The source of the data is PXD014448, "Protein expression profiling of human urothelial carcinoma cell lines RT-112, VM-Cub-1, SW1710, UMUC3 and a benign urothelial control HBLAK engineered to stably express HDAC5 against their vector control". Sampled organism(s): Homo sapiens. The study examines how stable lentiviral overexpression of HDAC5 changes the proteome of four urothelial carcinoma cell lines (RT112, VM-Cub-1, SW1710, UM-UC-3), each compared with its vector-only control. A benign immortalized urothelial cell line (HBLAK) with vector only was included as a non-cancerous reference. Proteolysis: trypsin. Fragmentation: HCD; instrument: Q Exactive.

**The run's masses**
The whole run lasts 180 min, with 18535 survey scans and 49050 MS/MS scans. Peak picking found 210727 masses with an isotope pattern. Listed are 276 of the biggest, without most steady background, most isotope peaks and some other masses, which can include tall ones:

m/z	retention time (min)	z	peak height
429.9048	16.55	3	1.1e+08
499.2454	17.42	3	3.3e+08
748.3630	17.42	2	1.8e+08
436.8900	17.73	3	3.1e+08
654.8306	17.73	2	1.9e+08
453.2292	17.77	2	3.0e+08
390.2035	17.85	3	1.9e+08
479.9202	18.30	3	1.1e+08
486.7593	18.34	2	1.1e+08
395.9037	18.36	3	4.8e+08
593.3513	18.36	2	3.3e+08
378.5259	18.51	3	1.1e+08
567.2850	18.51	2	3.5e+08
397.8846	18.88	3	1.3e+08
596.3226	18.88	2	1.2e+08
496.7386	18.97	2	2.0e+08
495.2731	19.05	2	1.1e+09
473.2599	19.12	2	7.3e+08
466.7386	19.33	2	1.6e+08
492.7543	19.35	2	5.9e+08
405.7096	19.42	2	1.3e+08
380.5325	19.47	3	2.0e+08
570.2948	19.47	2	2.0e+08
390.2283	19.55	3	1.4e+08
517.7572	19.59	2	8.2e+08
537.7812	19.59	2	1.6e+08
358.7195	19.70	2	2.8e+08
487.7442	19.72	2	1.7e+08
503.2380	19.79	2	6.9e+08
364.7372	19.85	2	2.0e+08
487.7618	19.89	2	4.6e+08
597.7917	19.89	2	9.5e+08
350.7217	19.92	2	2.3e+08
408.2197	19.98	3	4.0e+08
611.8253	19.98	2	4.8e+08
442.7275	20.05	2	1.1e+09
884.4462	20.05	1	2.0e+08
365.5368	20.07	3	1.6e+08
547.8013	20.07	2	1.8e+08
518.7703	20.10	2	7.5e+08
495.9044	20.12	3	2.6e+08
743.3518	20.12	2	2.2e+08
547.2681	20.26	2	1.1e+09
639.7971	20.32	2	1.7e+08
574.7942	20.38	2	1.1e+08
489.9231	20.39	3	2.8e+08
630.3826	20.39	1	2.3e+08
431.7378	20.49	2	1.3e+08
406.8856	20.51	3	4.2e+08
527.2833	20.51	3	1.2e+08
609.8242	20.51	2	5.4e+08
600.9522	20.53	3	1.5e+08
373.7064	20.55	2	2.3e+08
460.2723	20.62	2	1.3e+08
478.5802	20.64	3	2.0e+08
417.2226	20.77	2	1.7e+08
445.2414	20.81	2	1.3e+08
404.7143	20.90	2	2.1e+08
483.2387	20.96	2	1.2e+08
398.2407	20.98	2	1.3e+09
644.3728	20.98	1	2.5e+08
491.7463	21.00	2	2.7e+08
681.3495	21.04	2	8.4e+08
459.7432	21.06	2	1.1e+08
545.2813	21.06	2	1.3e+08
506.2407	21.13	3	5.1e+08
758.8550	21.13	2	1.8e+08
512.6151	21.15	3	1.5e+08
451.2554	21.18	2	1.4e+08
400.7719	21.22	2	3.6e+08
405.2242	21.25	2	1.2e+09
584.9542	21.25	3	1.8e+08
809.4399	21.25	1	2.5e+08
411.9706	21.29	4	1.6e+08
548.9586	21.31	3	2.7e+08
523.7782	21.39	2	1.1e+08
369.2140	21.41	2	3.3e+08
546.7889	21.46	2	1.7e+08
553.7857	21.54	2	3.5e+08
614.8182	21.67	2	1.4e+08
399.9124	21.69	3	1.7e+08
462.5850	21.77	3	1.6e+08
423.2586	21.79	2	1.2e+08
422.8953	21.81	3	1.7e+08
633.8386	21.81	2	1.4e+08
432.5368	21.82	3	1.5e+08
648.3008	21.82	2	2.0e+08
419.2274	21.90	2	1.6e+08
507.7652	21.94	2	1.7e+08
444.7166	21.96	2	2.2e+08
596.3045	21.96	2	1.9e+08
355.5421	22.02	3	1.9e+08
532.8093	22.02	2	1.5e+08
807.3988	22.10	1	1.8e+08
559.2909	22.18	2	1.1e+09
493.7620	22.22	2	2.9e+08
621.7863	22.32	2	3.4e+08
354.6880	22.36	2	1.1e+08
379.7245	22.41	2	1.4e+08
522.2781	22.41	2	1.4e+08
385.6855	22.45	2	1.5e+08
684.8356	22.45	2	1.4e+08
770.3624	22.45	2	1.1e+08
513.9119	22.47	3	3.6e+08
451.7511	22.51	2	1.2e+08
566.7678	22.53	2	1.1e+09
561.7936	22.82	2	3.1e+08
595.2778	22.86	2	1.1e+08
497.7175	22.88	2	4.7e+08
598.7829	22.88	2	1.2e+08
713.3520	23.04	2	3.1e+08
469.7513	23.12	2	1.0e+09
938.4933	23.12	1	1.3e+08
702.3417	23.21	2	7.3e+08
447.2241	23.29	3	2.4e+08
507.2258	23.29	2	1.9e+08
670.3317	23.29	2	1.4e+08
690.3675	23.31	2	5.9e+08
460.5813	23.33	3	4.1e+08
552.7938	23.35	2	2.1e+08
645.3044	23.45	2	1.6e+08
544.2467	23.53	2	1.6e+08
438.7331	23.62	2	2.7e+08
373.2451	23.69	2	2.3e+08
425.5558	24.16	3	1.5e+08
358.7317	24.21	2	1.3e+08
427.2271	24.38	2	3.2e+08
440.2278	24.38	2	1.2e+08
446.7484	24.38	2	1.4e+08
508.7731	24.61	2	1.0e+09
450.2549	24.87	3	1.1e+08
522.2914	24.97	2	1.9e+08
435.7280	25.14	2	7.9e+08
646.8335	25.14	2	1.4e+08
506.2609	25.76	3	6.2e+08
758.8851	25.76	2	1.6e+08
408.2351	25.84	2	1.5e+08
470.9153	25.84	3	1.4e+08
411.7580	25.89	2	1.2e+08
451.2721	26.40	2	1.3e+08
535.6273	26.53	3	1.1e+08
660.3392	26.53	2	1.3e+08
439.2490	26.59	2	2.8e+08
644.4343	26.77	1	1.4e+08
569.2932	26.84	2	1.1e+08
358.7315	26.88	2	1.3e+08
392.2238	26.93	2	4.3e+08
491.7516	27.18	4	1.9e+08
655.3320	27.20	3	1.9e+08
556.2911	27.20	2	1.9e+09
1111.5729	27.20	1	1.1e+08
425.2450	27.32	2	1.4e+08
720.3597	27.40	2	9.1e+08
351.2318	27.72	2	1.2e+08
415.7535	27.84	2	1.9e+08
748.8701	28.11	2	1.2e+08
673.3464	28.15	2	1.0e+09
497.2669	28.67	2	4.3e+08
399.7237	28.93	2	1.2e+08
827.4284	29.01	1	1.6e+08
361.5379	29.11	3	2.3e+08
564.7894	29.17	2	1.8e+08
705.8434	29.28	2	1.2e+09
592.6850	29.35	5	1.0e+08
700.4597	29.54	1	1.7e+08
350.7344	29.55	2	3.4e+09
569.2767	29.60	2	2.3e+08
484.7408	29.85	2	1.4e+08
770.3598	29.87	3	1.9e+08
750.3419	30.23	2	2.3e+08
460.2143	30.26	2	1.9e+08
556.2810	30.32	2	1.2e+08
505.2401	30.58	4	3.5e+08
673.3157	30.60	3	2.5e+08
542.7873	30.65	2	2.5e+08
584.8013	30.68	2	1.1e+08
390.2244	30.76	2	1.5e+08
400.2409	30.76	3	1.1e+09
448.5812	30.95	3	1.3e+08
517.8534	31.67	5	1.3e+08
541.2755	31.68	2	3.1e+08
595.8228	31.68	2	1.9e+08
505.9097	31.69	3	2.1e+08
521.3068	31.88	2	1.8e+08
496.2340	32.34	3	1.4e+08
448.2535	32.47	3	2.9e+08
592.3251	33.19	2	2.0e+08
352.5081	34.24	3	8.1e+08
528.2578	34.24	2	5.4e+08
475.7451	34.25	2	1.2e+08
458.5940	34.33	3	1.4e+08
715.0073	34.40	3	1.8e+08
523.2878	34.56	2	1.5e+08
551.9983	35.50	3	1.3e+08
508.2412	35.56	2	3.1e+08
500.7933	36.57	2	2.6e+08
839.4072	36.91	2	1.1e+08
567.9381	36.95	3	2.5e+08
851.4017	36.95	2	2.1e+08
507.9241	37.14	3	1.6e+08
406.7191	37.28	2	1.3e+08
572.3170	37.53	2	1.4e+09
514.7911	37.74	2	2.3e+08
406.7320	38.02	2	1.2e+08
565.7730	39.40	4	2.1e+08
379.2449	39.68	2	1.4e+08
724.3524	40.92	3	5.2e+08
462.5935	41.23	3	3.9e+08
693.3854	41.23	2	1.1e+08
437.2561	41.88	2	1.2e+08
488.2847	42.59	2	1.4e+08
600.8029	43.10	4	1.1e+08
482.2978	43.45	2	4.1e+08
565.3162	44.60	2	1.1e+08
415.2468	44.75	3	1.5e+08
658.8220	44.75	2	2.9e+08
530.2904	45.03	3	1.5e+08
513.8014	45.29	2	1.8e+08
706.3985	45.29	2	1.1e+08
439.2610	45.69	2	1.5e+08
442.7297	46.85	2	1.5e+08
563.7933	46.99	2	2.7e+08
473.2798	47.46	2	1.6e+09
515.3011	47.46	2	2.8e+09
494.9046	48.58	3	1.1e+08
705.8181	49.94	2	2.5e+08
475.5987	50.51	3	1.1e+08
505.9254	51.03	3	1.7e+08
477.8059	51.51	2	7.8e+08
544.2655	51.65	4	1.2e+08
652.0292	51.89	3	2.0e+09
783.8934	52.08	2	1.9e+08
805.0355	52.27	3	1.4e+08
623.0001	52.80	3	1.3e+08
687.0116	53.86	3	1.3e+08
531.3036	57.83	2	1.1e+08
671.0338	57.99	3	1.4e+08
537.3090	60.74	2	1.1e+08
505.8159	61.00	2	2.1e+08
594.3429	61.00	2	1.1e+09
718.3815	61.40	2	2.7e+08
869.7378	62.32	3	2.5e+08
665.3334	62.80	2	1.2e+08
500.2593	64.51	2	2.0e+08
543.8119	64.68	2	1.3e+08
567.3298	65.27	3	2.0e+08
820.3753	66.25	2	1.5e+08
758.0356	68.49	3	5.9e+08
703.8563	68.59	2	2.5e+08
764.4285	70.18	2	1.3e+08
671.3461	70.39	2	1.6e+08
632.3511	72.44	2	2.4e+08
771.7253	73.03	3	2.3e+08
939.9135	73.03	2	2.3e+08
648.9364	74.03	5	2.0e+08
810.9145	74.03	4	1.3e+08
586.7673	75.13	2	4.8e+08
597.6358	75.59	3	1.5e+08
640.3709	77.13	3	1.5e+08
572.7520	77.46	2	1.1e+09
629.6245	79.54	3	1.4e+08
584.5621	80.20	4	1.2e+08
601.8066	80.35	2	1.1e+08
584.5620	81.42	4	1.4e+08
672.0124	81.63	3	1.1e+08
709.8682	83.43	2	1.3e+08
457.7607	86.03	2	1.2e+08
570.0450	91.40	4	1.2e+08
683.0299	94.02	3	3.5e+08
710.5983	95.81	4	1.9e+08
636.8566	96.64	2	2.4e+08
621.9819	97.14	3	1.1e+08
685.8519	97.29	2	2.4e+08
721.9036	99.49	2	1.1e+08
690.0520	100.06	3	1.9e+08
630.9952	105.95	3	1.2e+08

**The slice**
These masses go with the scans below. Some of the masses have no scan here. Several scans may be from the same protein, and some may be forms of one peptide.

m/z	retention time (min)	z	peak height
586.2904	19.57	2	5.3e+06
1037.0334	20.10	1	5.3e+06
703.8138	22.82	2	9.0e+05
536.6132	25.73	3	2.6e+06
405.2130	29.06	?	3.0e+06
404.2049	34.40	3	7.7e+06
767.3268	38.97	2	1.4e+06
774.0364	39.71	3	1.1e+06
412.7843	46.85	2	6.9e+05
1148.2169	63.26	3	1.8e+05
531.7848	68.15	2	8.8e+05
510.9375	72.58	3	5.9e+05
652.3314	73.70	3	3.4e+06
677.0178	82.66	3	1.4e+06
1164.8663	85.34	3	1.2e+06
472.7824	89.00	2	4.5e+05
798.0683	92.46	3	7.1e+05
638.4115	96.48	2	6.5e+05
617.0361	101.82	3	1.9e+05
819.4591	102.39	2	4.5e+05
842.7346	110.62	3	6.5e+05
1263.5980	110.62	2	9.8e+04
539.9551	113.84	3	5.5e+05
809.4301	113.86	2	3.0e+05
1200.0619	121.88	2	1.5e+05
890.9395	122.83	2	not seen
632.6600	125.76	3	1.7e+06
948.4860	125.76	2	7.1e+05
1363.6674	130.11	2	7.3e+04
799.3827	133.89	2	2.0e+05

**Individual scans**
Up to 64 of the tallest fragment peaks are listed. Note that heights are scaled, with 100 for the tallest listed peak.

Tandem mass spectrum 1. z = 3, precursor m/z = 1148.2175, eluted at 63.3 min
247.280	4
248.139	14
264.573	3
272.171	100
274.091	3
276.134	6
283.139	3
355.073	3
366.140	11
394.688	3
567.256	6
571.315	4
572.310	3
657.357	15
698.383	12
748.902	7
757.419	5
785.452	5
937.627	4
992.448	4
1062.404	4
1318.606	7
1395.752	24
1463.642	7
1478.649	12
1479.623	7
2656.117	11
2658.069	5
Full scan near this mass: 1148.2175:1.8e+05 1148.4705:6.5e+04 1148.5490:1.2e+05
Peak labels:
- 657.357: y7
- 785.452: y8
- 1395.752: y14
- 698.383: y14^2+
- 748.902: y15^2+
- 276.134: b2
- 567.256: b4
- 1318.606: b11
- 1478.649: b12
- 248.139: a2
- 283.139: internal PAN
Sequence: (+57.02)-AFQYVETHGEVC(+57.02)PANWTPDSPTIKPSPAASK 30%
From: Thioredoxin-dependent peroxide reductase, mitochondrial (PRDX3, P30048), if the peptide is right

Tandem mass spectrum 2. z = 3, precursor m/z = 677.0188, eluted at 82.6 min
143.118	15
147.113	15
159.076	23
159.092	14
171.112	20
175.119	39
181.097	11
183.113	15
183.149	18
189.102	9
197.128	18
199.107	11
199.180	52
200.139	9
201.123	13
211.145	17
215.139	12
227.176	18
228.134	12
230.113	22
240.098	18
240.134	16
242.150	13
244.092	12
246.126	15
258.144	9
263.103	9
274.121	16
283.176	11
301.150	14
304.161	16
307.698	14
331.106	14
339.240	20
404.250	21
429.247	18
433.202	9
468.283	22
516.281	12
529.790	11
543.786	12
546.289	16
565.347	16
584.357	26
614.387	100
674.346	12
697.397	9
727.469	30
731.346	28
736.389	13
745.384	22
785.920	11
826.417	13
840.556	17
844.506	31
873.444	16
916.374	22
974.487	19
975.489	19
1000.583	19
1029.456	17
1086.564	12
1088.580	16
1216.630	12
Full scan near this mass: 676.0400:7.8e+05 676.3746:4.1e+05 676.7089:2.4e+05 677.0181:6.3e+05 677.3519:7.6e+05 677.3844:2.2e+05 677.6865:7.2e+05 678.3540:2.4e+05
Peak labels:
- 147.113: y1
- 171.112: b2
- 228.134: b3
- 697.397: b7
- 975.489: b9
- 1088.580: b10
- 1216.630: b11
- 565.347: b6-H2O
- 283.176: b6-H2O^2+
- 143.118: a2
- 200.139: a3
Sequence: AVGINKNDYLQYLDM(+15.99)KK 90%
From: Little elongation complex subunit 2 (ICE2, Q659A1)

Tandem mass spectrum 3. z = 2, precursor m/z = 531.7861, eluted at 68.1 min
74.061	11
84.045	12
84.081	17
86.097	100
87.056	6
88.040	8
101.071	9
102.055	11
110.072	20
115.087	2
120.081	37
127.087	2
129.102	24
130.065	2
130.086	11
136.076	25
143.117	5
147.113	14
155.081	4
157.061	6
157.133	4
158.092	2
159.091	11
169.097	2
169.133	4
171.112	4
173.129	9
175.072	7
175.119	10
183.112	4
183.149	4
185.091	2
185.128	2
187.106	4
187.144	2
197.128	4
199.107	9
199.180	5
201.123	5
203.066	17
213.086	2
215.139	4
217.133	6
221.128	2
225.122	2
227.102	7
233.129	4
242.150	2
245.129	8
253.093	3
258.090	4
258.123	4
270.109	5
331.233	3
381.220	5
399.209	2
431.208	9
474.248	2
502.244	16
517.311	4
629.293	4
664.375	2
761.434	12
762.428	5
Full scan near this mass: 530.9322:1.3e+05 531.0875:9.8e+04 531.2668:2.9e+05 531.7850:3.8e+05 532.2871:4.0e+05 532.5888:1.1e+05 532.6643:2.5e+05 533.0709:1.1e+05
Peak labels:
- 147.113: y1
- 331.233: y3
- 517.311: y4
- 664.375: y5
- 761.434: y6
- 381.220: y6^2+
- 203.066: b2
- 129.102: y1-H2O
- 130.086: y1-NH3
- 175.072: a2
- 157.133: internal AI-CO
- 169.133: internal VP-CO
- 185.128: internal AI
- 197.128: internal VP
- 217.133: internal PF-CO
- 245.129: internal PF
- 258.123: internal WA
- 431.208: internal PFW
- 502.244: internal PFWA
- 84.081: Imm-K-NH3
- 86.097: Imm-L/I
- 88.040: Imm-D
- 120.081: Imm-F
- 159.091: Imm-W
Sequence: SDVPFWAIK 99%
From: Cathepsin F (CTSF, Q9UBX1)

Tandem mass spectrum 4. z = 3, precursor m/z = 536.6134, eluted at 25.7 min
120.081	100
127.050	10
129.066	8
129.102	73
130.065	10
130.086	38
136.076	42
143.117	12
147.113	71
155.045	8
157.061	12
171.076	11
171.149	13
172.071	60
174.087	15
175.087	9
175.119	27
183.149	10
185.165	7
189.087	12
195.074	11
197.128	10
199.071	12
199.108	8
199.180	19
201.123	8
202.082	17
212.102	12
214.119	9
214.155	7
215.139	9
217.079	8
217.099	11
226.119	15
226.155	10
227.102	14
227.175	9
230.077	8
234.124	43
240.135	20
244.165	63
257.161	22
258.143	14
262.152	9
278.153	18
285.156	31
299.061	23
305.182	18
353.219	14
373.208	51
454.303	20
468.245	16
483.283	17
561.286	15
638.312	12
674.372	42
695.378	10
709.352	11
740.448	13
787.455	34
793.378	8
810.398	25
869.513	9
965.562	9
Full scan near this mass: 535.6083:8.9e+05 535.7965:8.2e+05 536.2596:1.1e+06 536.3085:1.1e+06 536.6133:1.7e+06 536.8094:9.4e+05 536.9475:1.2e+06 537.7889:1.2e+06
Peak labels:
- 147.113: y1
- 278.153: y2
- 740.448: y6
- 965.562: y8
- 483.283: y8^2+
- 212.102: b2
- 129.102: y1-H2O
- 130.086: y1-NH3
- 195.074: b2-NH3
Sequence: NPNTSEPQHLLVMK 90%
From: Sodium/potassium-transporting ATPase subunit alpha-1 (ATP1A1, P05023)

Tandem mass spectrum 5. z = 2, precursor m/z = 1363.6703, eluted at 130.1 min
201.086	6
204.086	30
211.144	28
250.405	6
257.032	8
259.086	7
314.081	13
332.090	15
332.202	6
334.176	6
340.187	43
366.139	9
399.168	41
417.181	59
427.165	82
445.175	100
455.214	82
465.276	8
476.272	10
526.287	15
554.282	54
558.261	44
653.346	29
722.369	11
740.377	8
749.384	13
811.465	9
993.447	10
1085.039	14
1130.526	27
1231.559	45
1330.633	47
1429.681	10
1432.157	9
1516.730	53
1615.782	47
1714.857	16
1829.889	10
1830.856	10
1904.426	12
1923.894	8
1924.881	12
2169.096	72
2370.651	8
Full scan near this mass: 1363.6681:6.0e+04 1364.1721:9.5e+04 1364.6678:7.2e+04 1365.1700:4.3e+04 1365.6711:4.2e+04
Peak labels:
- 476.272: y4
- 749.384: y6
- 993.447: y8
- 1130.526: y9
- 1231.559: y10
- 1330.633: y11
- 1429.681: y12
- 1516.730: y13
- 1615.782: y14
- 1714.857: y15
- 1829.889: y16
- 2169.096: y19
- 1085.039: y19^2+
- 332.090: b3
- 445.175: b4
- 558.261: b5
- 314.081: b3-H2O
- 427.165: b4-H2O
- 417.181: a4
- 211.144: internal LP
- 340.187: internal PLE
- 455.214: internal PLED
- 554.282: internal PLEDV
- 653.346: internal PLEDVV
Sequence: C(+39.99)TSLLPLEDVVSVVTHEDC(+57.02)ITEVK 70%
From: Inositol 1,4,5-trisphosphate-gated calcium channel ITPR3 (ITPR3, Q14573), if the peptide is right

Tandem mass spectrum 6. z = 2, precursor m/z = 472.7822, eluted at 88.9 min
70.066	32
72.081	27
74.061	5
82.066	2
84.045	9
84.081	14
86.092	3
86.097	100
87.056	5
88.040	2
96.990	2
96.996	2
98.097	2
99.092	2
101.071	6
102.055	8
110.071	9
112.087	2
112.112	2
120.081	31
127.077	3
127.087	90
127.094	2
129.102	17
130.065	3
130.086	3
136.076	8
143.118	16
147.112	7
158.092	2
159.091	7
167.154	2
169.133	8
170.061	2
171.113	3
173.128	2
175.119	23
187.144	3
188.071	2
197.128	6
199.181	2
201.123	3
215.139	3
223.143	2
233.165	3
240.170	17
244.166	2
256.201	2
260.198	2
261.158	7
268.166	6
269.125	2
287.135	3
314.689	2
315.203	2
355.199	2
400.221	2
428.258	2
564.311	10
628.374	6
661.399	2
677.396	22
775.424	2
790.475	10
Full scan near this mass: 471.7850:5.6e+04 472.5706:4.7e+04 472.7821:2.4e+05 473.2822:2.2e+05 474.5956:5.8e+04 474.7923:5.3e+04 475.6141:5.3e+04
Peak labels:
- 175.119: y1
- 564.311: y4
- 677.396: y5
- 171.113: b2
- 268.166: b3
- 158.092: y1-NH3
- 287.135: y2-NH3
- 143.118: a2
- 240.170: a3
- 233.165: internal IF-CO
- 261.158: internal IF
- 70.066: Imm-P
- 84.045: Imm-E-H2O
- 86.097: Imm-L/I
- 102.055: Imm-E
- 112.087: Imm-R-NH3
- 120.081: Imm-F
Sequence: GIPLIFER 85%
From: Nik-related protein kinase (NRK, Q7Z2Y5)

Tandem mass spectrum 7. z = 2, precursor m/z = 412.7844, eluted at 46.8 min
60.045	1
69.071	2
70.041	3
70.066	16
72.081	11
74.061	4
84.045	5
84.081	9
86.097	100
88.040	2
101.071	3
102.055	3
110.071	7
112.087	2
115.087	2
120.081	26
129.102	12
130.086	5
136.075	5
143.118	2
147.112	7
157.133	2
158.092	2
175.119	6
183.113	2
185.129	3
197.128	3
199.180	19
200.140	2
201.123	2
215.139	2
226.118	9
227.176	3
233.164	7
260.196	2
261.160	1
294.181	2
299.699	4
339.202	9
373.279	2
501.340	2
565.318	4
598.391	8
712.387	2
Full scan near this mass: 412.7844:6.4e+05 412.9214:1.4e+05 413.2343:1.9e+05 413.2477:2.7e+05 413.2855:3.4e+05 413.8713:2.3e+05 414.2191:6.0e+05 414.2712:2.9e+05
Peak labels:
- 147.112: y1
- 260.196: y2
- 373.279: y3
- 501.340: y4
- 598.391: y5
- 299.699: y5^2+
- 227.176: b2
- 129.102: y1-H2O
- 130.086: y1-NH3
- 199.180: a2
- 226.118: internal PQ
- 339.202: internal LPQ
- 70.066: Imm-P
- 84.045: Imm-Q-NH3
- 84.081: Imm-K-NH3
- 86.097: Imm-L/I
- 101.071: Imm-Q
Sequence: LLPQLLK 80%
From: Arylsulfatase B (ARSB, P15848), if the peptide is right

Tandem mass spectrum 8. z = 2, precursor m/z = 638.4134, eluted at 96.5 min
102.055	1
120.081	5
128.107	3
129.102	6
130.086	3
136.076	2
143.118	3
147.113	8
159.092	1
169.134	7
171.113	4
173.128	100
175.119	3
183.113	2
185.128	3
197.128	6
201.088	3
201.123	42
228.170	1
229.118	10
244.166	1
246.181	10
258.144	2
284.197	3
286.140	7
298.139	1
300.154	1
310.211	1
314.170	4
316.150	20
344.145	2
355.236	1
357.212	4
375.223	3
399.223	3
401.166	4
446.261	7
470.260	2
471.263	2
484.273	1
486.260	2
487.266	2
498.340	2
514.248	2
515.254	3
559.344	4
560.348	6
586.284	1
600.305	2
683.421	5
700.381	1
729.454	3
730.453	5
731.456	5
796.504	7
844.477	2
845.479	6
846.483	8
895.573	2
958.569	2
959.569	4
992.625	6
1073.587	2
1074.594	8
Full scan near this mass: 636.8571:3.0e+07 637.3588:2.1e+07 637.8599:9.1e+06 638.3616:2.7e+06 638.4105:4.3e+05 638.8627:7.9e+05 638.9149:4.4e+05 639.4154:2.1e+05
Peak labels:
- 175.119: y1
- 498.340: y4
- 683.421: y6
- 796.504: y7
- 895.573: y8
- 992.625: y9
- 171.113: b2
- 284.197: b3
- 143.118: a2
Sequence: GLLPVLGQPIIR 90%
From: Mesothelin (MSLN, Q13421)
Likely co-fragmented peptide: SLDLDGIIAEVK (2+, m/z 636.86): y1 147.113, b2 201.123, y2 246.181, b3 316.150, y3 375.223, y4 446.261, y5 559.344, y7 729.454, y8 844.477

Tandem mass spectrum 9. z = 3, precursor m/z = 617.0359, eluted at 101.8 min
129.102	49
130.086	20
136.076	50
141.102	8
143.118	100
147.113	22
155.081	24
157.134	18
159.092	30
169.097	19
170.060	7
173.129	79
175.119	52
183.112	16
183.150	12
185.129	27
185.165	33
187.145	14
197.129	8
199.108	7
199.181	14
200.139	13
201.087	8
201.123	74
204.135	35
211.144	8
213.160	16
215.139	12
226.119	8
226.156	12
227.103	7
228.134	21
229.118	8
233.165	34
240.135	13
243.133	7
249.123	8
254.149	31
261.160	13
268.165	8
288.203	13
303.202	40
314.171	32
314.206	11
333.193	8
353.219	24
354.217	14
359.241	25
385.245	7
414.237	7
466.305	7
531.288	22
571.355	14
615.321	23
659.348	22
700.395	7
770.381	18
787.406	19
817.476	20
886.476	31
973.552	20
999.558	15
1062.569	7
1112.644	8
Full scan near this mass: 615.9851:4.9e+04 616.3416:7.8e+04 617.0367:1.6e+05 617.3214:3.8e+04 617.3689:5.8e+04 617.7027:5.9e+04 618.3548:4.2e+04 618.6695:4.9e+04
Peak labels:
- 175.119: y1
- 359.241: y3
- 531.288: y5
- 659.348: y6
- 787.406: y7
- 886.476: y8
- 999.558: y9
- 1112.644: y10
- 201.123: b2
- 314.206: b3
- 385.245: b4
- 770.381: y7-NH3
- 183.112: b2-H2O
- 173.129: a2
- 226.119: internal APG
- 254.149: internal PGV
- 353.219: internal PGVV
- 466.305: internal PGVVL
Sequence: TVLAPGVVLIVQQGDLAR 99%
From: Protein mono-ADP-ribosyltransferase PARP14 (PARP14, Q460N5)

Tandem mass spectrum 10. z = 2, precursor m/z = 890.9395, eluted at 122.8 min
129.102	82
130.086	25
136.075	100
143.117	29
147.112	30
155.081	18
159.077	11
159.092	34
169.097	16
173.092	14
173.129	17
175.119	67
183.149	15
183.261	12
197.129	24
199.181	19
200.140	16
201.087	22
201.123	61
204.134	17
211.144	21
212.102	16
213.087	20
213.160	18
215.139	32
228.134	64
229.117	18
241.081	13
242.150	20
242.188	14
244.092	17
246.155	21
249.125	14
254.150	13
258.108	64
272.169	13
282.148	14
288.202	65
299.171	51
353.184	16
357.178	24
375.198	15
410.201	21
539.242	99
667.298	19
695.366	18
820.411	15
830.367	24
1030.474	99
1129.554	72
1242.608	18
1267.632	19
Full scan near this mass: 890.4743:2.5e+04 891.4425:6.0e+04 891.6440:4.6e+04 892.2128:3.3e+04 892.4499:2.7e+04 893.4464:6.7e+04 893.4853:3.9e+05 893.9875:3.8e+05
Peak labels:
- 175.119: y1
- 246.155: y2
- 375.198: y3
- 667.298: y5
- 830.367: y6
- 1030.474: y8
- 1129.554: y9
- 282.148: b3
- 410.201: b4
- 539.242: b5
- 820.411: b8-H2O
- 155.081: a2
- 254.150: a3
- 299.171: internal AVQ
- 357.178: internal VQE
- 136.075: Imm-Y
Sequence: (-17.03)-QAVQELVSLYYEEAR 99%
From: Alpha-N-acetylglucosaminidase (NAGLU, P54802)

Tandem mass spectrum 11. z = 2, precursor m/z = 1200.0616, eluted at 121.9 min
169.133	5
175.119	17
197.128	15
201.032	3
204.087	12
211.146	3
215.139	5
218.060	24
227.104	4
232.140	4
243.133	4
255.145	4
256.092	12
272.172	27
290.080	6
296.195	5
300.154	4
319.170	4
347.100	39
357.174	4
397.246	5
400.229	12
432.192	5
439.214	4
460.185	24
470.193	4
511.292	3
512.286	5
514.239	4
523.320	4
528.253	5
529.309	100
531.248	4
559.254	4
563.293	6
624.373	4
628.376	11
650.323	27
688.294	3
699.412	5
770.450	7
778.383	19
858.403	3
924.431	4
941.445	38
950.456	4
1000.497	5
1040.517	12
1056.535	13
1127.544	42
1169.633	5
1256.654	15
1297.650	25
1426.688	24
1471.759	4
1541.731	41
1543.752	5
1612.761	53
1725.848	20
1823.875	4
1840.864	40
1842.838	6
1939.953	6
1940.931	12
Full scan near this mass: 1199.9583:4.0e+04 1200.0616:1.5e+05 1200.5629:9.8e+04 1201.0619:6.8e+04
Peak labels:
- 175.119: y1
- 272.172: y2
- 400.229: y3
- 563.293: y4
- 650.323: y5
- 778.383: y6
- 941.445: y7
- 1040.517: y8
- 1127.544: y9
- 1297.650: y11
- 1426.688: y12
- 1541.731: y13
- 1612.761: y14
- 1725.848: y15
- 1840.864: y16
- 1939.953: y17
- 218.060: b2
- 347.100: b3
- 460.185: b4
- 559.254: b5
- 858.403: b8
- 255.145: y2-NH3
- 924.431: y7-NH3
- 432.192: a4
- 215.139: internal EL-CO
- 243.133: internal EL
- 290.080: internal C(+57.02)E
- 300.154: internal DLA
Sequence: GC(+57.02)ELVDLADEVASVYQSYQPR 99%
From: Mitochondrial antiviral-signaling protein (MAVS, Q7Z434)

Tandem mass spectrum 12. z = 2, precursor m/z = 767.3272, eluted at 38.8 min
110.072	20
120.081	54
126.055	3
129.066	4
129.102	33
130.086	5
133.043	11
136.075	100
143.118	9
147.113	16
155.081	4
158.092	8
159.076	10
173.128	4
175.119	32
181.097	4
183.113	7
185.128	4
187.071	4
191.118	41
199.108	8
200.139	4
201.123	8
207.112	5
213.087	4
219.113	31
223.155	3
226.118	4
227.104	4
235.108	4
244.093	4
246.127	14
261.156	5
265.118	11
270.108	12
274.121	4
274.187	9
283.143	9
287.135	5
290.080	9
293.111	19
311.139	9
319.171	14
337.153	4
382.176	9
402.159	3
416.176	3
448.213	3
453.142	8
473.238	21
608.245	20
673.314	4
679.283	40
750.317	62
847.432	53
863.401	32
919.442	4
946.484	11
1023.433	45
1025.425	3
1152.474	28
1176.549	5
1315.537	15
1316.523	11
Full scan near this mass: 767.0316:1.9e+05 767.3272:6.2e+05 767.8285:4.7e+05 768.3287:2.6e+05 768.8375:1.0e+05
Peak labels:
- 175.119: y1
- 319.171: y3
- 448.213: y4
- 608.245: y5
- 679.283: y6
- 750.317: y7
- 863.401: y8
- 1023.433: y9
- 1152.474: y10
- 1315.537: y11
- 219.113: b2
- 382.176: b3
- 158.092: y1-NH3
- 191.118: a2
- 159.076: internal EG-CO
- 185.128: internal LA
- 187.071: internal EG
- 246.127: internal C(+57.02)L-CO
- 265.118: internal YE-CO
- 274.121: internal C(+57.02)L
- 283.143: internal FY-CO
- 290.080: internal EC(+57.02)
- 293.111: internal YE
- 311.139: internal FY
- 453.142: internal YEC(+57.02)
- 120.081: Imm-F
- 133.043: Imm-C(cam)
- 136.075: Imm-Y
Sequence: AFYEC(+57.02)LAAC(+57.02)EGSR 99%
From: Cartilage-associated protein (CRTAP, O75718)

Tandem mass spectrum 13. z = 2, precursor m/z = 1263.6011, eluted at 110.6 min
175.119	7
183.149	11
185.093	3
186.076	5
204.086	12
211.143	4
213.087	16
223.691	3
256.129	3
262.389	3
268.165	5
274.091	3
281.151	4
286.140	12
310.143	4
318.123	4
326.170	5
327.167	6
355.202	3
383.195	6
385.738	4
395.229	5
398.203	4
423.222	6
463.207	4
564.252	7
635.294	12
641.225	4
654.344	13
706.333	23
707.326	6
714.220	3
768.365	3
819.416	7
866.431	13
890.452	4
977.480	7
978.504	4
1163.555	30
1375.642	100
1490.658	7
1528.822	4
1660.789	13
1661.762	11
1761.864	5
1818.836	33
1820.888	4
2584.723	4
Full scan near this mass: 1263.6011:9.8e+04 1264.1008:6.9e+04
Peak labels:
- 175.119: y1
- 463.207: y3
- 564.252: y4
- 635.294: y5
- 706.333: y6
- 819.416: y7
- 890.452: y8
- 977.480: y9
- 1163.555: y10
- 1375.642: y12
- 1490.658: y13
- 1660.789: y15
- 1818.836: y17
- 286.140: b3
- 383.195: b4
- 866.431: b9
- 1820.888: b18
- 318.123: y2-NH3
- 183.149: internal LP-CO
- 185.093: internal PD-CO
- 211.143: internal LP
- 213.087: internal PD
- 268.165: internal PIG
- 310.143: internal PDP
- 326.170: internal DLP
- 423.222: internal LPDP
Sequence: GDLPDPIGTGLDPDWSAIAATQC(+57.02)R 99%
From: Inositol 1,4,5-trisphosphate-gated calcium channel ITPR3 (ITPR3, Q14573)

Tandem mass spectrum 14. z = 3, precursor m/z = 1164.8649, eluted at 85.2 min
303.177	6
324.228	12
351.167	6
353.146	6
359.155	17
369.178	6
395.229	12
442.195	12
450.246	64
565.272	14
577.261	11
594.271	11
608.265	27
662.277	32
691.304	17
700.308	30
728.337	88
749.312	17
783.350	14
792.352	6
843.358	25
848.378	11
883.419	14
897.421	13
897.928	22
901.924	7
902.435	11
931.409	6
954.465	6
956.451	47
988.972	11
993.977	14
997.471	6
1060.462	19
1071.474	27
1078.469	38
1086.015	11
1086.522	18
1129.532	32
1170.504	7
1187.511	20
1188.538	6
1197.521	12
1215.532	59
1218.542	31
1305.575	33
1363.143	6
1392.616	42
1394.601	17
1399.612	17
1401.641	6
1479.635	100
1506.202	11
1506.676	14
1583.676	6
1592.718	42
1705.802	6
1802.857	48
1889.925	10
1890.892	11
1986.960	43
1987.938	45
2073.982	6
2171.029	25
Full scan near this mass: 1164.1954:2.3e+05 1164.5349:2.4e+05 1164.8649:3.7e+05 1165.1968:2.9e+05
Peak labels:
- 303.177: y2
- 897.928: y14^2+
- 954.465: y15^2+
- 1129.532: b10
- 1583.676: b14
- 792.352: b14^2+
- 728.337: y11-H2O^2+
- 1889.925: y15-H2O
- 1890.892: y15-NH3
- 1401.641: y23-H2O^2+
- 783.350: b14-H2O^2+
Sequence: IEAEVEVVEMHDSDISAYTYERTLM(+15.99)MEQR selected as M+2 15%; alternatively IEAEVEVVEMHDSDISAYTYERTLMM(+15.99)EQR selected as M+2 15%; alternatively LPDAHSDYARYSGSYNDYLRAAQMHSGYQR 10%
From: Solute carrier family 12 member 6 (SLC12A6, Q9UHW9), if the peptide is right

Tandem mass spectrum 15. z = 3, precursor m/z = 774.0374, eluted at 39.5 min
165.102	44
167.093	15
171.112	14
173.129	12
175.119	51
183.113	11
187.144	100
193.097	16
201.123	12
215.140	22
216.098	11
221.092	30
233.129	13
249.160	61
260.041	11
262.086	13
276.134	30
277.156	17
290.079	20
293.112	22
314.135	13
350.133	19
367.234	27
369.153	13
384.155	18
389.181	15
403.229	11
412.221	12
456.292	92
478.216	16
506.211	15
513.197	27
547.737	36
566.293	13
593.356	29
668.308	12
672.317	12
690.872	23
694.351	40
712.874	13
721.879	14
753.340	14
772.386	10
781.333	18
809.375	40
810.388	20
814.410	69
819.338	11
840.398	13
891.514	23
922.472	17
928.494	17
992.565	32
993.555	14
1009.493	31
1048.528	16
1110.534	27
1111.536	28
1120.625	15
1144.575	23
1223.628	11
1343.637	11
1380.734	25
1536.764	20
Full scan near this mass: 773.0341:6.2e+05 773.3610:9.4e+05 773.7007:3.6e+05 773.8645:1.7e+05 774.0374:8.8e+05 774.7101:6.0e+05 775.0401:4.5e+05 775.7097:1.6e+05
Peak labels:
- 175.119: y1
- 456.292: y4
- 593.356: y5
- 891.514: y8
- 992.565: y9
- 1120.625: y10
- 1380.734: y12
- 690.872: y12^2+
- 277.156: b2
- 249.160: a2
- 314.135: internal ESP
- 389.181: internal PYQ
Sequence: YLC(+57.02)EGTESPYQTGQLHPAIR 90%
From: Receptor-type tyrosine-protein phosphatase kappa (PTPRK, Q15262)

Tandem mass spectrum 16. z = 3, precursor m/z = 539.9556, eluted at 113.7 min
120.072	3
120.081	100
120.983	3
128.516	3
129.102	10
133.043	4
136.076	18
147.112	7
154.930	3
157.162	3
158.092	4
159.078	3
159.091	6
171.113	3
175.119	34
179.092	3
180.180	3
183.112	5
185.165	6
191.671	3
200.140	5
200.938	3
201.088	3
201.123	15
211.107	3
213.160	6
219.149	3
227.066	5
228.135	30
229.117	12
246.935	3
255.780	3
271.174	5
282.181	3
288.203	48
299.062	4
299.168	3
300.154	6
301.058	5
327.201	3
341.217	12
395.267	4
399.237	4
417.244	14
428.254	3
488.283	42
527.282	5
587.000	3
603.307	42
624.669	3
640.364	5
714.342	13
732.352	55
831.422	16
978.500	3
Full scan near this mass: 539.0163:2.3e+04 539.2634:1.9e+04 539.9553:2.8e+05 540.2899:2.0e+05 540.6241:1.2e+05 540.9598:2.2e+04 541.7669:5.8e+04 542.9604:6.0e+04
Peak labels:
- 175.119: y1
- 288.203: y2
- 417.244: y3
- 488.283: y4
- 603.307: y5
- 732.352: y6
- 831.422: y7
- 978.500: y8
- 228.135: b2
- 341.217: b3
- 640.364: b6
- 158.092: y1-NH3
- 271.174: y2-NH3
- 399.237: y3-H2O
- 714.342: y6-H2O
- 211.107: b2-NH3
- 200.140: a2
- 185.165: internal LV-CO
- 201.088: internal EA
- 201.123: internal VE-CO
- 213.160: internal LV
- 229.117: internal VE
- 300.154: internal VEA
- 327.201: internal NLV
- 120.081: Imm-F
Sequence: LNLVEAFVEDAELR 99%
From: DNA mismatch repair protein Msh2 (MSH2, P43246)

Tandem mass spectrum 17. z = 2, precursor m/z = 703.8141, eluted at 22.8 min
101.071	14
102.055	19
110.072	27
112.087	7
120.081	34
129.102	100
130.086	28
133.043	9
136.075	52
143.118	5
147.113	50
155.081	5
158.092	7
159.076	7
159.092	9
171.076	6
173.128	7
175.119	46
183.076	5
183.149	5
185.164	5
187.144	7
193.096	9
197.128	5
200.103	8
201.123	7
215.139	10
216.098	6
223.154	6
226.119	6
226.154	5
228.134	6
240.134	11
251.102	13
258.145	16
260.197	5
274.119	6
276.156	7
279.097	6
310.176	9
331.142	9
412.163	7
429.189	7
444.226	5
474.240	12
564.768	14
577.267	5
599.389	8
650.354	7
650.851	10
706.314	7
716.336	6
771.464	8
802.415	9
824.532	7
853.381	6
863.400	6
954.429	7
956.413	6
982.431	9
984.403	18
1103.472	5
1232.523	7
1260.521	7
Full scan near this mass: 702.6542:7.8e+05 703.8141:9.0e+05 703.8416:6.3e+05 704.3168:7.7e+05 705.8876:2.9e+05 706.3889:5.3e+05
Peak labels:
- 147.113: y1
- 276.156: y2
- 564.768: y9^2+
- 279.097: b2
- 984.403: b8
- 1260.521: b10
- 129.102: y1-H2O
- 130.086: y1-NH3
- 258.145: y2-H2O
- 251.102: a2
- 956.413: a8
- 1232.523: a10
- 102.055: Imm-E
- 112.087: Imm-R-NH3
- 120.081: Imm-F
- 136.075: Imm-Y
Sequence: YDGFRESEFEK 90%
From: FACT complex subunit SSRP1 (SSRP1, Q08945)

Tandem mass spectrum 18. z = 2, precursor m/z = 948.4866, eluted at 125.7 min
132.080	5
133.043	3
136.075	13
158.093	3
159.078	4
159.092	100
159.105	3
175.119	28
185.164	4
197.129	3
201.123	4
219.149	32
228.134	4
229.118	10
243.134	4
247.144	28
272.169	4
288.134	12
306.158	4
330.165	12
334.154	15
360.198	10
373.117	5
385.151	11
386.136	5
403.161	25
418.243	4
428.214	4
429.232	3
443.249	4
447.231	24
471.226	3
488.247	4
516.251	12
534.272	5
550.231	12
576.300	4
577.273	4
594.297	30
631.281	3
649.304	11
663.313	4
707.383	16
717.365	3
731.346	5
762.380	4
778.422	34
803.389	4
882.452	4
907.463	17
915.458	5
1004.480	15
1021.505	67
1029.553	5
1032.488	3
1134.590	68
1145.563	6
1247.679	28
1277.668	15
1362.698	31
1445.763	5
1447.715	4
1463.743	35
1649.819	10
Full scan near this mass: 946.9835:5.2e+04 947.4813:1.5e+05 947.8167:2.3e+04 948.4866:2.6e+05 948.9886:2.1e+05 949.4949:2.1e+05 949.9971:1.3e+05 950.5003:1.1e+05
Peak labels:
- 175.119: y1
- 360.198: y3
- 447.231: y4
- 594.297: y5
- 707.383: y6
- 778.422: y7
- 907.463: y8
- 1021.505: y9
- 1134.590: y10
- 1247.679: y11
- 1362.698: y12
- 1463.743: y13
- 1649.819: y14
- 247.144: b2
- 534.272: b4
- 649.304: b5
- 762.380: b6
- 158.093: y1-NH3
- 577.273: y5-NH3
- 1004.480: y9-NH3
- 631.281: b5-H2O
- 219.149: a2
- 159.078: internal SA
- 201.123: internal DI-CO
- 228.134: internal IN
- 229.118: internal DI
- 288.134: internal WT
- 306.158: internal FW-CO
- 330.165: internal TDI
- 334.154: internal FW
- 385.151: internal WTD-H2O
- 403.161: internal WTD
- 428.214: internal INEA
- 443.249: internal TDII
- 550.231: internal FWTD
- 159.092: Imm-W
Sequence: VFWTDIINEAIFSANR 99%
From: Low-density lipoprotein receptor (LDLR, P01130)

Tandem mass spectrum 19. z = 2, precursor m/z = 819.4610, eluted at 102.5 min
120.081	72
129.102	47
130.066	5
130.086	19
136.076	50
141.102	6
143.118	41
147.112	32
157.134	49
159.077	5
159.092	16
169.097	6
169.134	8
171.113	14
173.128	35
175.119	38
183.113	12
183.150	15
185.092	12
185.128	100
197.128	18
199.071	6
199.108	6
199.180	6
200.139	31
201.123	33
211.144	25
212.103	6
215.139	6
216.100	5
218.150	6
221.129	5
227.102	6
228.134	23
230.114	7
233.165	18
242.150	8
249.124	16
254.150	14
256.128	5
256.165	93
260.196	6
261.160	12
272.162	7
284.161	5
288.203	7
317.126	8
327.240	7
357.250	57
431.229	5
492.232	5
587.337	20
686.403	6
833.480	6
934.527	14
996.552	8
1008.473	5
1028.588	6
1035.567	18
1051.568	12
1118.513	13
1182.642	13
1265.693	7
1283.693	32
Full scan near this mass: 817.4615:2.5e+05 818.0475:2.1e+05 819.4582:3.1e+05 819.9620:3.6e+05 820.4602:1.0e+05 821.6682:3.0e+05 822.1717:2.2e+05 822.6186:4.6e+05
Peak labels:
- 147.112: y1
- 260.196: y2
- 357.250: y3
- 587.337: y5
- 686.403: y6
- 833.480: y7
- 934.527: y8
- 1035.567: y9
- 1182.642: y10
- 1283.693: y11
- 185.128: b2
- 256.165: b3
- 1051.568: b10
- 129.102: y1-H2O
- 130.086: y1-NH3
- 1265.693: y11-H2O
- 157.134: a2
- 143.118: internal AV-CO
- 171.113: internal AV
- 173.128: internal VT-CO
- 183.113: internal VT-H2O
- 183.150: internal PL-CO
- 199.108: internal EP-CO
- 201.123: internal VT
- 211.144: internal PL
- 221.129: internal TF-CO
- 227.102: internal EP
- 249.124: internal TF
- 254.150: internal AVT-H2O
- 272.162: internal AVT
- 120.081: Imm-F
Sequence: ALAVTFTTFVTEPLK 99%
From: Chloride channel CLIC-like protein 1 (CLCC1, Q96S66)

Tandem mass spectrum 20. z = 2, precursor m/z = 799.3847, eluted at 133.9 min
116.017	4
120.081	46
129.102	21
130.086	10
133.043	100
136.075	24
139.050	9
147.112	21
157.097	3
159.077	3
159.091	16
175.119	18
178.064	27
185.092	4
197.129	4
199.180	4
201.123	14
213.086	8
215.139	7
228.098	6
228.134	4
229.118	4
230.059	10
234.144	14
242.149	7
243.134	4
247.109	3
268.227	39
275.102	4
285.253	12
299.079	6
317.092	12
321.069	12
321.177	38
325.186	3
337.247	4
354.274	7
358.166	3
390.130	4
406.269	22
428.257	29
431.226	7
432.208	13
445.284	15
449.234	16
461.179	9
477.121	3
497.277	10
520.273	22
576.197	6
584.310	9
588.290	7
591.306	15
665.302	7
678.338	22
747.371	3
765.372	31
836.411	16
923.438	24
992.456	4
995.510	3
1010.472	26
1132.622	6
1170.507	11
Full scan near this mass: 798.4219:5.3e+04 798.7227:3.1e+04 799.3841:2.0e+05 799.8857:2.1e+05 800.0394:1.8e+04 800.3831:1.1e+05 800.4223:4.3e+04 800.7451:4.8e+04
Peak labels:
- 147.112: y1
- 234.144: y2
- 321.177: y3
- 449.234: y4
- 520.273: y5
- 591.306: y6
- 678.338: y7
- 765.372: y8
- 836.411: y9
- 923.438: y10
- 1010.472: y11
- 1170.507: y12
- 268.227: b1
- 428.257: b2
- 588.290: b3
- 129.102: y1-H2O
- 130.086: y1-NH3
- 431.226: y4-H2O
- 432.208: y4-NH3
- 747.371: y8-H2O
- 992.456: y11-H2O
- 159.077: internal SA
- 321.069: internal C(+57.02)C(+57.02)
- 133.043: Imm-C(cam)
Sequence: (+210.20)-GC(+57.02)C(+57.02)SSASSAAQSSK 90%
From: Choline transporter-like protein 1 (SLC44A1, Q8WWI5)

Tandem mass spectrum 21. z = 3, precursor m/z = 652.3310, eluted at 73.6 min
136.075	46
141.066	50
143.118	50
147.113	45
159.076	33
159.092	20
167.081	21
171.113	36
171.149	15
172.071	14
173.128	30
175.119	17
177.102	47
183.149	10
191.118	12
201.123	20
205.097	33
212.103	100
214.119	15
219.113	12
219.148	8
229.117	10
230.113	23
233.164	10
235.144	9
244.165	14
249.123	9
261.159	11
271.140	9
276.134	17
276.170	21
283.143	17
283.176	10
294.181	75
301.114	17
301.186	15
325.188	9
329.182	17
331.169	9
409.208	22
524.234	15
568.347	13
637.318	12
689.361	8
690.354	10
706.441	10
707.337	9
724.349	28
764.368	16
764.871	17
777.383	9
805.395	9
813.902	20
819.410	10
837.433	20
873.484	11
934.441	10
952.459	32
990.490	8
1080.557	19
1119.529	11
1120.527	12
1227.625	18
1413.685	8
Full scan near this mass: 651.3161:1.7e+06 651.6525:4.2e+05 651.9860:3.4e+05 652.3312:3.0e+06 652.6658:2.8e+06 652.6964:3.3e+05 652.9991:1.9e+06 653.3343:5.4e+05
Peak labels:
- 147.113: y1
- 294.181: y2
- 409.208: y3
- 524.234: y4
- 637.318: y5
- 724.349: y6
- 837.433: y7
- 952.459: y8
- 1080.557: y9
- 1227.625: y10
- 1413.685: y12
- 764.368: y13^2+
- 813.902: y14^2+
- 159.076: b2
- 230.113: b3
- 329.182: b4
- 276.170: y2-H2O
- 934.441: y8-H2O
- 805.395: y14-NH3^2+
- 141.066: b2-H2O
- 212.103: b3-H2O
- 301.186: a4
- 143.118: internal AV-CO
- 171.113: internal AV
- 172.071: internal NG
- 173.128: internal LS-CO
- 201.123: internal LS
- 214.119: internal VN
- 229.117: internal DL
- 271.140: internal VNG
- 301.114: internal NGE
- 764.871: y13^2+ 13C
Sequence: GTAVVNGEFKDLSLDDFK 99%
From: Thioredoxin-dependent peroxide reductase, mitochondrial (PRDX3, P30048)

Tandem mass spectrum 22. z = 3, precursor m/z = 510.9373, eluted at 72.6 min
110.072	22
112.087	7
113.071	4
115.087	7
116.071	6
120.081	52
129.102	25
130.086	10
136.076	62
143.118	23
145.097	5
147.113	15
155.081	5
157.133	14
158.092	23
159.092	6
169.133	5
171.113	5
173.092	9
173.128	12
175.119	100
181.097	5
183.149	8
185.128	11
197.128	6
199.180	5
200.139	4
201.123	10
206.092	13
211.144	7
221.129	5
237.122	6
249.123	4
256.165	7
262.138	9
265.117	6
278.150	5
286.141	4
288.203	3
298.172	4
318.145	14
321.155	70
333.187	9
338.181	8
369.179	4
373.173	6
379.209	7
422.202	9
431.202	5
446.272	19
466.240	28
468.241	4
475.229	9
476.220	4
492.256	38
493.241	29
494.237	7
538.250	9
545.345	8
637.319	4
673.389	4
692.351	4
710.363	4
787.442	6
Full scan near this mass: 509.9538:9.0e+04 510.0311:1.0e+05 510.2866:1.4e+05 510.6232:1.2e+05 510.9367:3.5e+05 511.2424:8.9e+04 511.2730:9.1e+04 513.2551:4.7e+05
Peak labels:
- 147.113: y1
- 262.138: y2
- 538.250: y4
- 637.319: y5
- 171.113: b1
- 379.209: b3
- 710.363: b6
- 129.102: y1-H2O
- 130.086: y1-NH3
- 373.173: y3-H2O
- 692.351: b6-H2O
- 143.118: a1
- 110.072: Imm-H
- 120.081: Imm-F
Sequence: (+57.02)-LAHPFSLAVFEDK 55%; alternatively LAH(+57.02)PFSLAVFEDK 15%
From: Low-density lipoprotein receptor (LDLR, P01130), if the peptide is right

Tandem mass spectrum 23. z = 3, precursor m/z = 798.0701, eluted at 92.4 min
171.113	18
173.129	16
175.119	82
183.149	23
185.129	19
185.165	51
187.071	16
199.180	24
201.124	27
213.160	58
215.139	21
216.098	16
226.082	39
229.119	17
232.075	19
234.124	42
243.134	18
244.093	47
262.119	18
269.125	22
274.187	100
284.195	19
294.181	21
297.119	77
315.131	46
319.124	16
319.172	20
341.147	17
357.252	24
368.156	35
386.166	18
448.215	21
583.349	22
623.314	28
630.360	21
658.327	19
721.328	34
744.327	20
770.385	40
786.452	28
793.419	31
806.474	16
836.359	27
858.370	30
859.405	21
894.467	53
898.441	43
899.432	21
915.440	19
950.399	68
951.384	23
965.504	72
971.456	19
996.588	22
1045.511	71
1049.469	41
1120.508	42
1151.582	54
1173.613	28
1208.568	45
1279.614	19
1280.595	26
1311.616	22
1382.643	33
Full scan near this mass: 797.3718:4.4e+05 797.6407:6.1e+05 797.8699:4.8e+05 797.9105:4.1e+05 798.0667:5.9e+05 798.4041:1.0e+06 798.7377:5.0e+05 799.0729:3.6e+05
Peak labels:
- 175.119: y1
- 319.172: y3
- 448.215: y4
- 721.328: y6
- 836.359: y7
- 950.399: y8
- 1049.469: y9
- 1120.508: y10
- 1173.613: b12
- 216.098: y4-NH3^2+
- 806.474: b9-H2O
- 183.149: a2
Sequence: LPLTLAGASYEGVAVNDC(+57.02)IESGR 90%
From: Protoporphyrinogen oxidase (PPOX, P50336)

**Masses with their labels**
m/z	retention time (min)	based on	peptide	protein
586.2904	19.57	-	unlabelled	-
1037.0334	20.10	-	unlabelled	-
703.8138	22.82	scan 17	YDGFRESEFEK	SSRP1
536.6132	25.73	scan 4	NPNTSEPQHLLVMK	ATP1A1
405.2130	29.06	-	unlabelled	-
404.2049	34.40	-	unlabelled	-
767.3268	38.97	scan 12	AFYEC(+57.02)LAAC(+57.02)EGSR	CRTAP
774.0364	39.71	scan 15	YLC(+57.02)EGTESPYQTGQLHPAIR	PTPRK
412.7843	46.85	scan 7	LLPQLLK (uncertain)	ARSB, if the peptide is right
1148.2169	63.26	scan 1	(+57.02)-AFQYVETHGEVC(+57.02)PANWTPDSPTIKPSPAASK (only a guess)	PRDX3, if the peptide is right
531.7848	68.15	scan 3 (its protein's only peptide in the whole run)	SDVPFWAIK	CTSF (rests on one peptide)
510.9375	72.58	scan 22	(+57.02)-LAHPFSLAVFEDK (uncertain)	LDLR, if the peptide is right
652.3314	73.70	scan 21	GTAVVNGEFKDLSLDDFK	PRDX3
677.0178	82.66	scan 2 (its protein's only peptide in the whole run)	AVGINKNDYLQYLDM(+15.99)KK	ICE2 (rests on one peptide)
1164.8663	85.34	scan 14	IEAEVEVVEMHDSDISAYTYERTLM(+15.99)MEQR selected as M+2 (only a guess)	SLC12A6, if the peptide is right
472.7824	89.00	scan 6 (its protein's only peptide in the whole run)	GIPLIFER	NRK (rests on one peptide)
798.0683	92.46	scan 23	LPLTLAGASYEGVAVNDC(+57.02)IESGR	PPOX
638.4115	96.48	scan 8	GLLPVLGQPIIR	MSLN
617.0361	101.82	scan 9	TVLAPGVVLIVQQGDLAR	PARP14
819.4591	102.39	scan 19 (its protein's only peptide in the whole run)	ALAVTFTTFVTEPLK	CLCC1 (rests on one peptide)
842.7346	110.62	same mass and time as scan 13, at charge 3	GDLPDPIGTGLDPDWSAIAATQC(+57.02)R	ITPR3
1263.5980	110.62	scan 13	GDLPDPIGTGLDPDWSAIAATQC(+57.02)R	ITPR3
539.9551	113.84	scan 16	LNLVEAFVEDAELR	MSH2
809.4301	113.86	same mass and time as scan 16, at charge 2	LNLVEAFVEDAELR	MSH2
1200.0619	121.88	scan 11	GC(+57.02)ELVDLADEVASVYQSYQPR	MAVS
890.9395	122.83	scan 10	(-17.03)-QAVQELVSLYYEEAR	NAGLU
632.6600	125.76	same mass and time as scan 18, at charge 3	VFWTDIINEAIFSANR	LDLR
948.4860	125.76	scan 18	VFWTDIINEAIFSANR	LDLR
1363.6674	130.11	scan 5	C(+39.99)TSLLPLEDVVSVVTHEDC(+57.02)ITEVK (uncertain)	ITPR3, if the peptide is right
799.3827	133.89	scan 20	(+210.20)-GC(+57.02)C(+57.02)SSASSAAQSSK	SLC44A1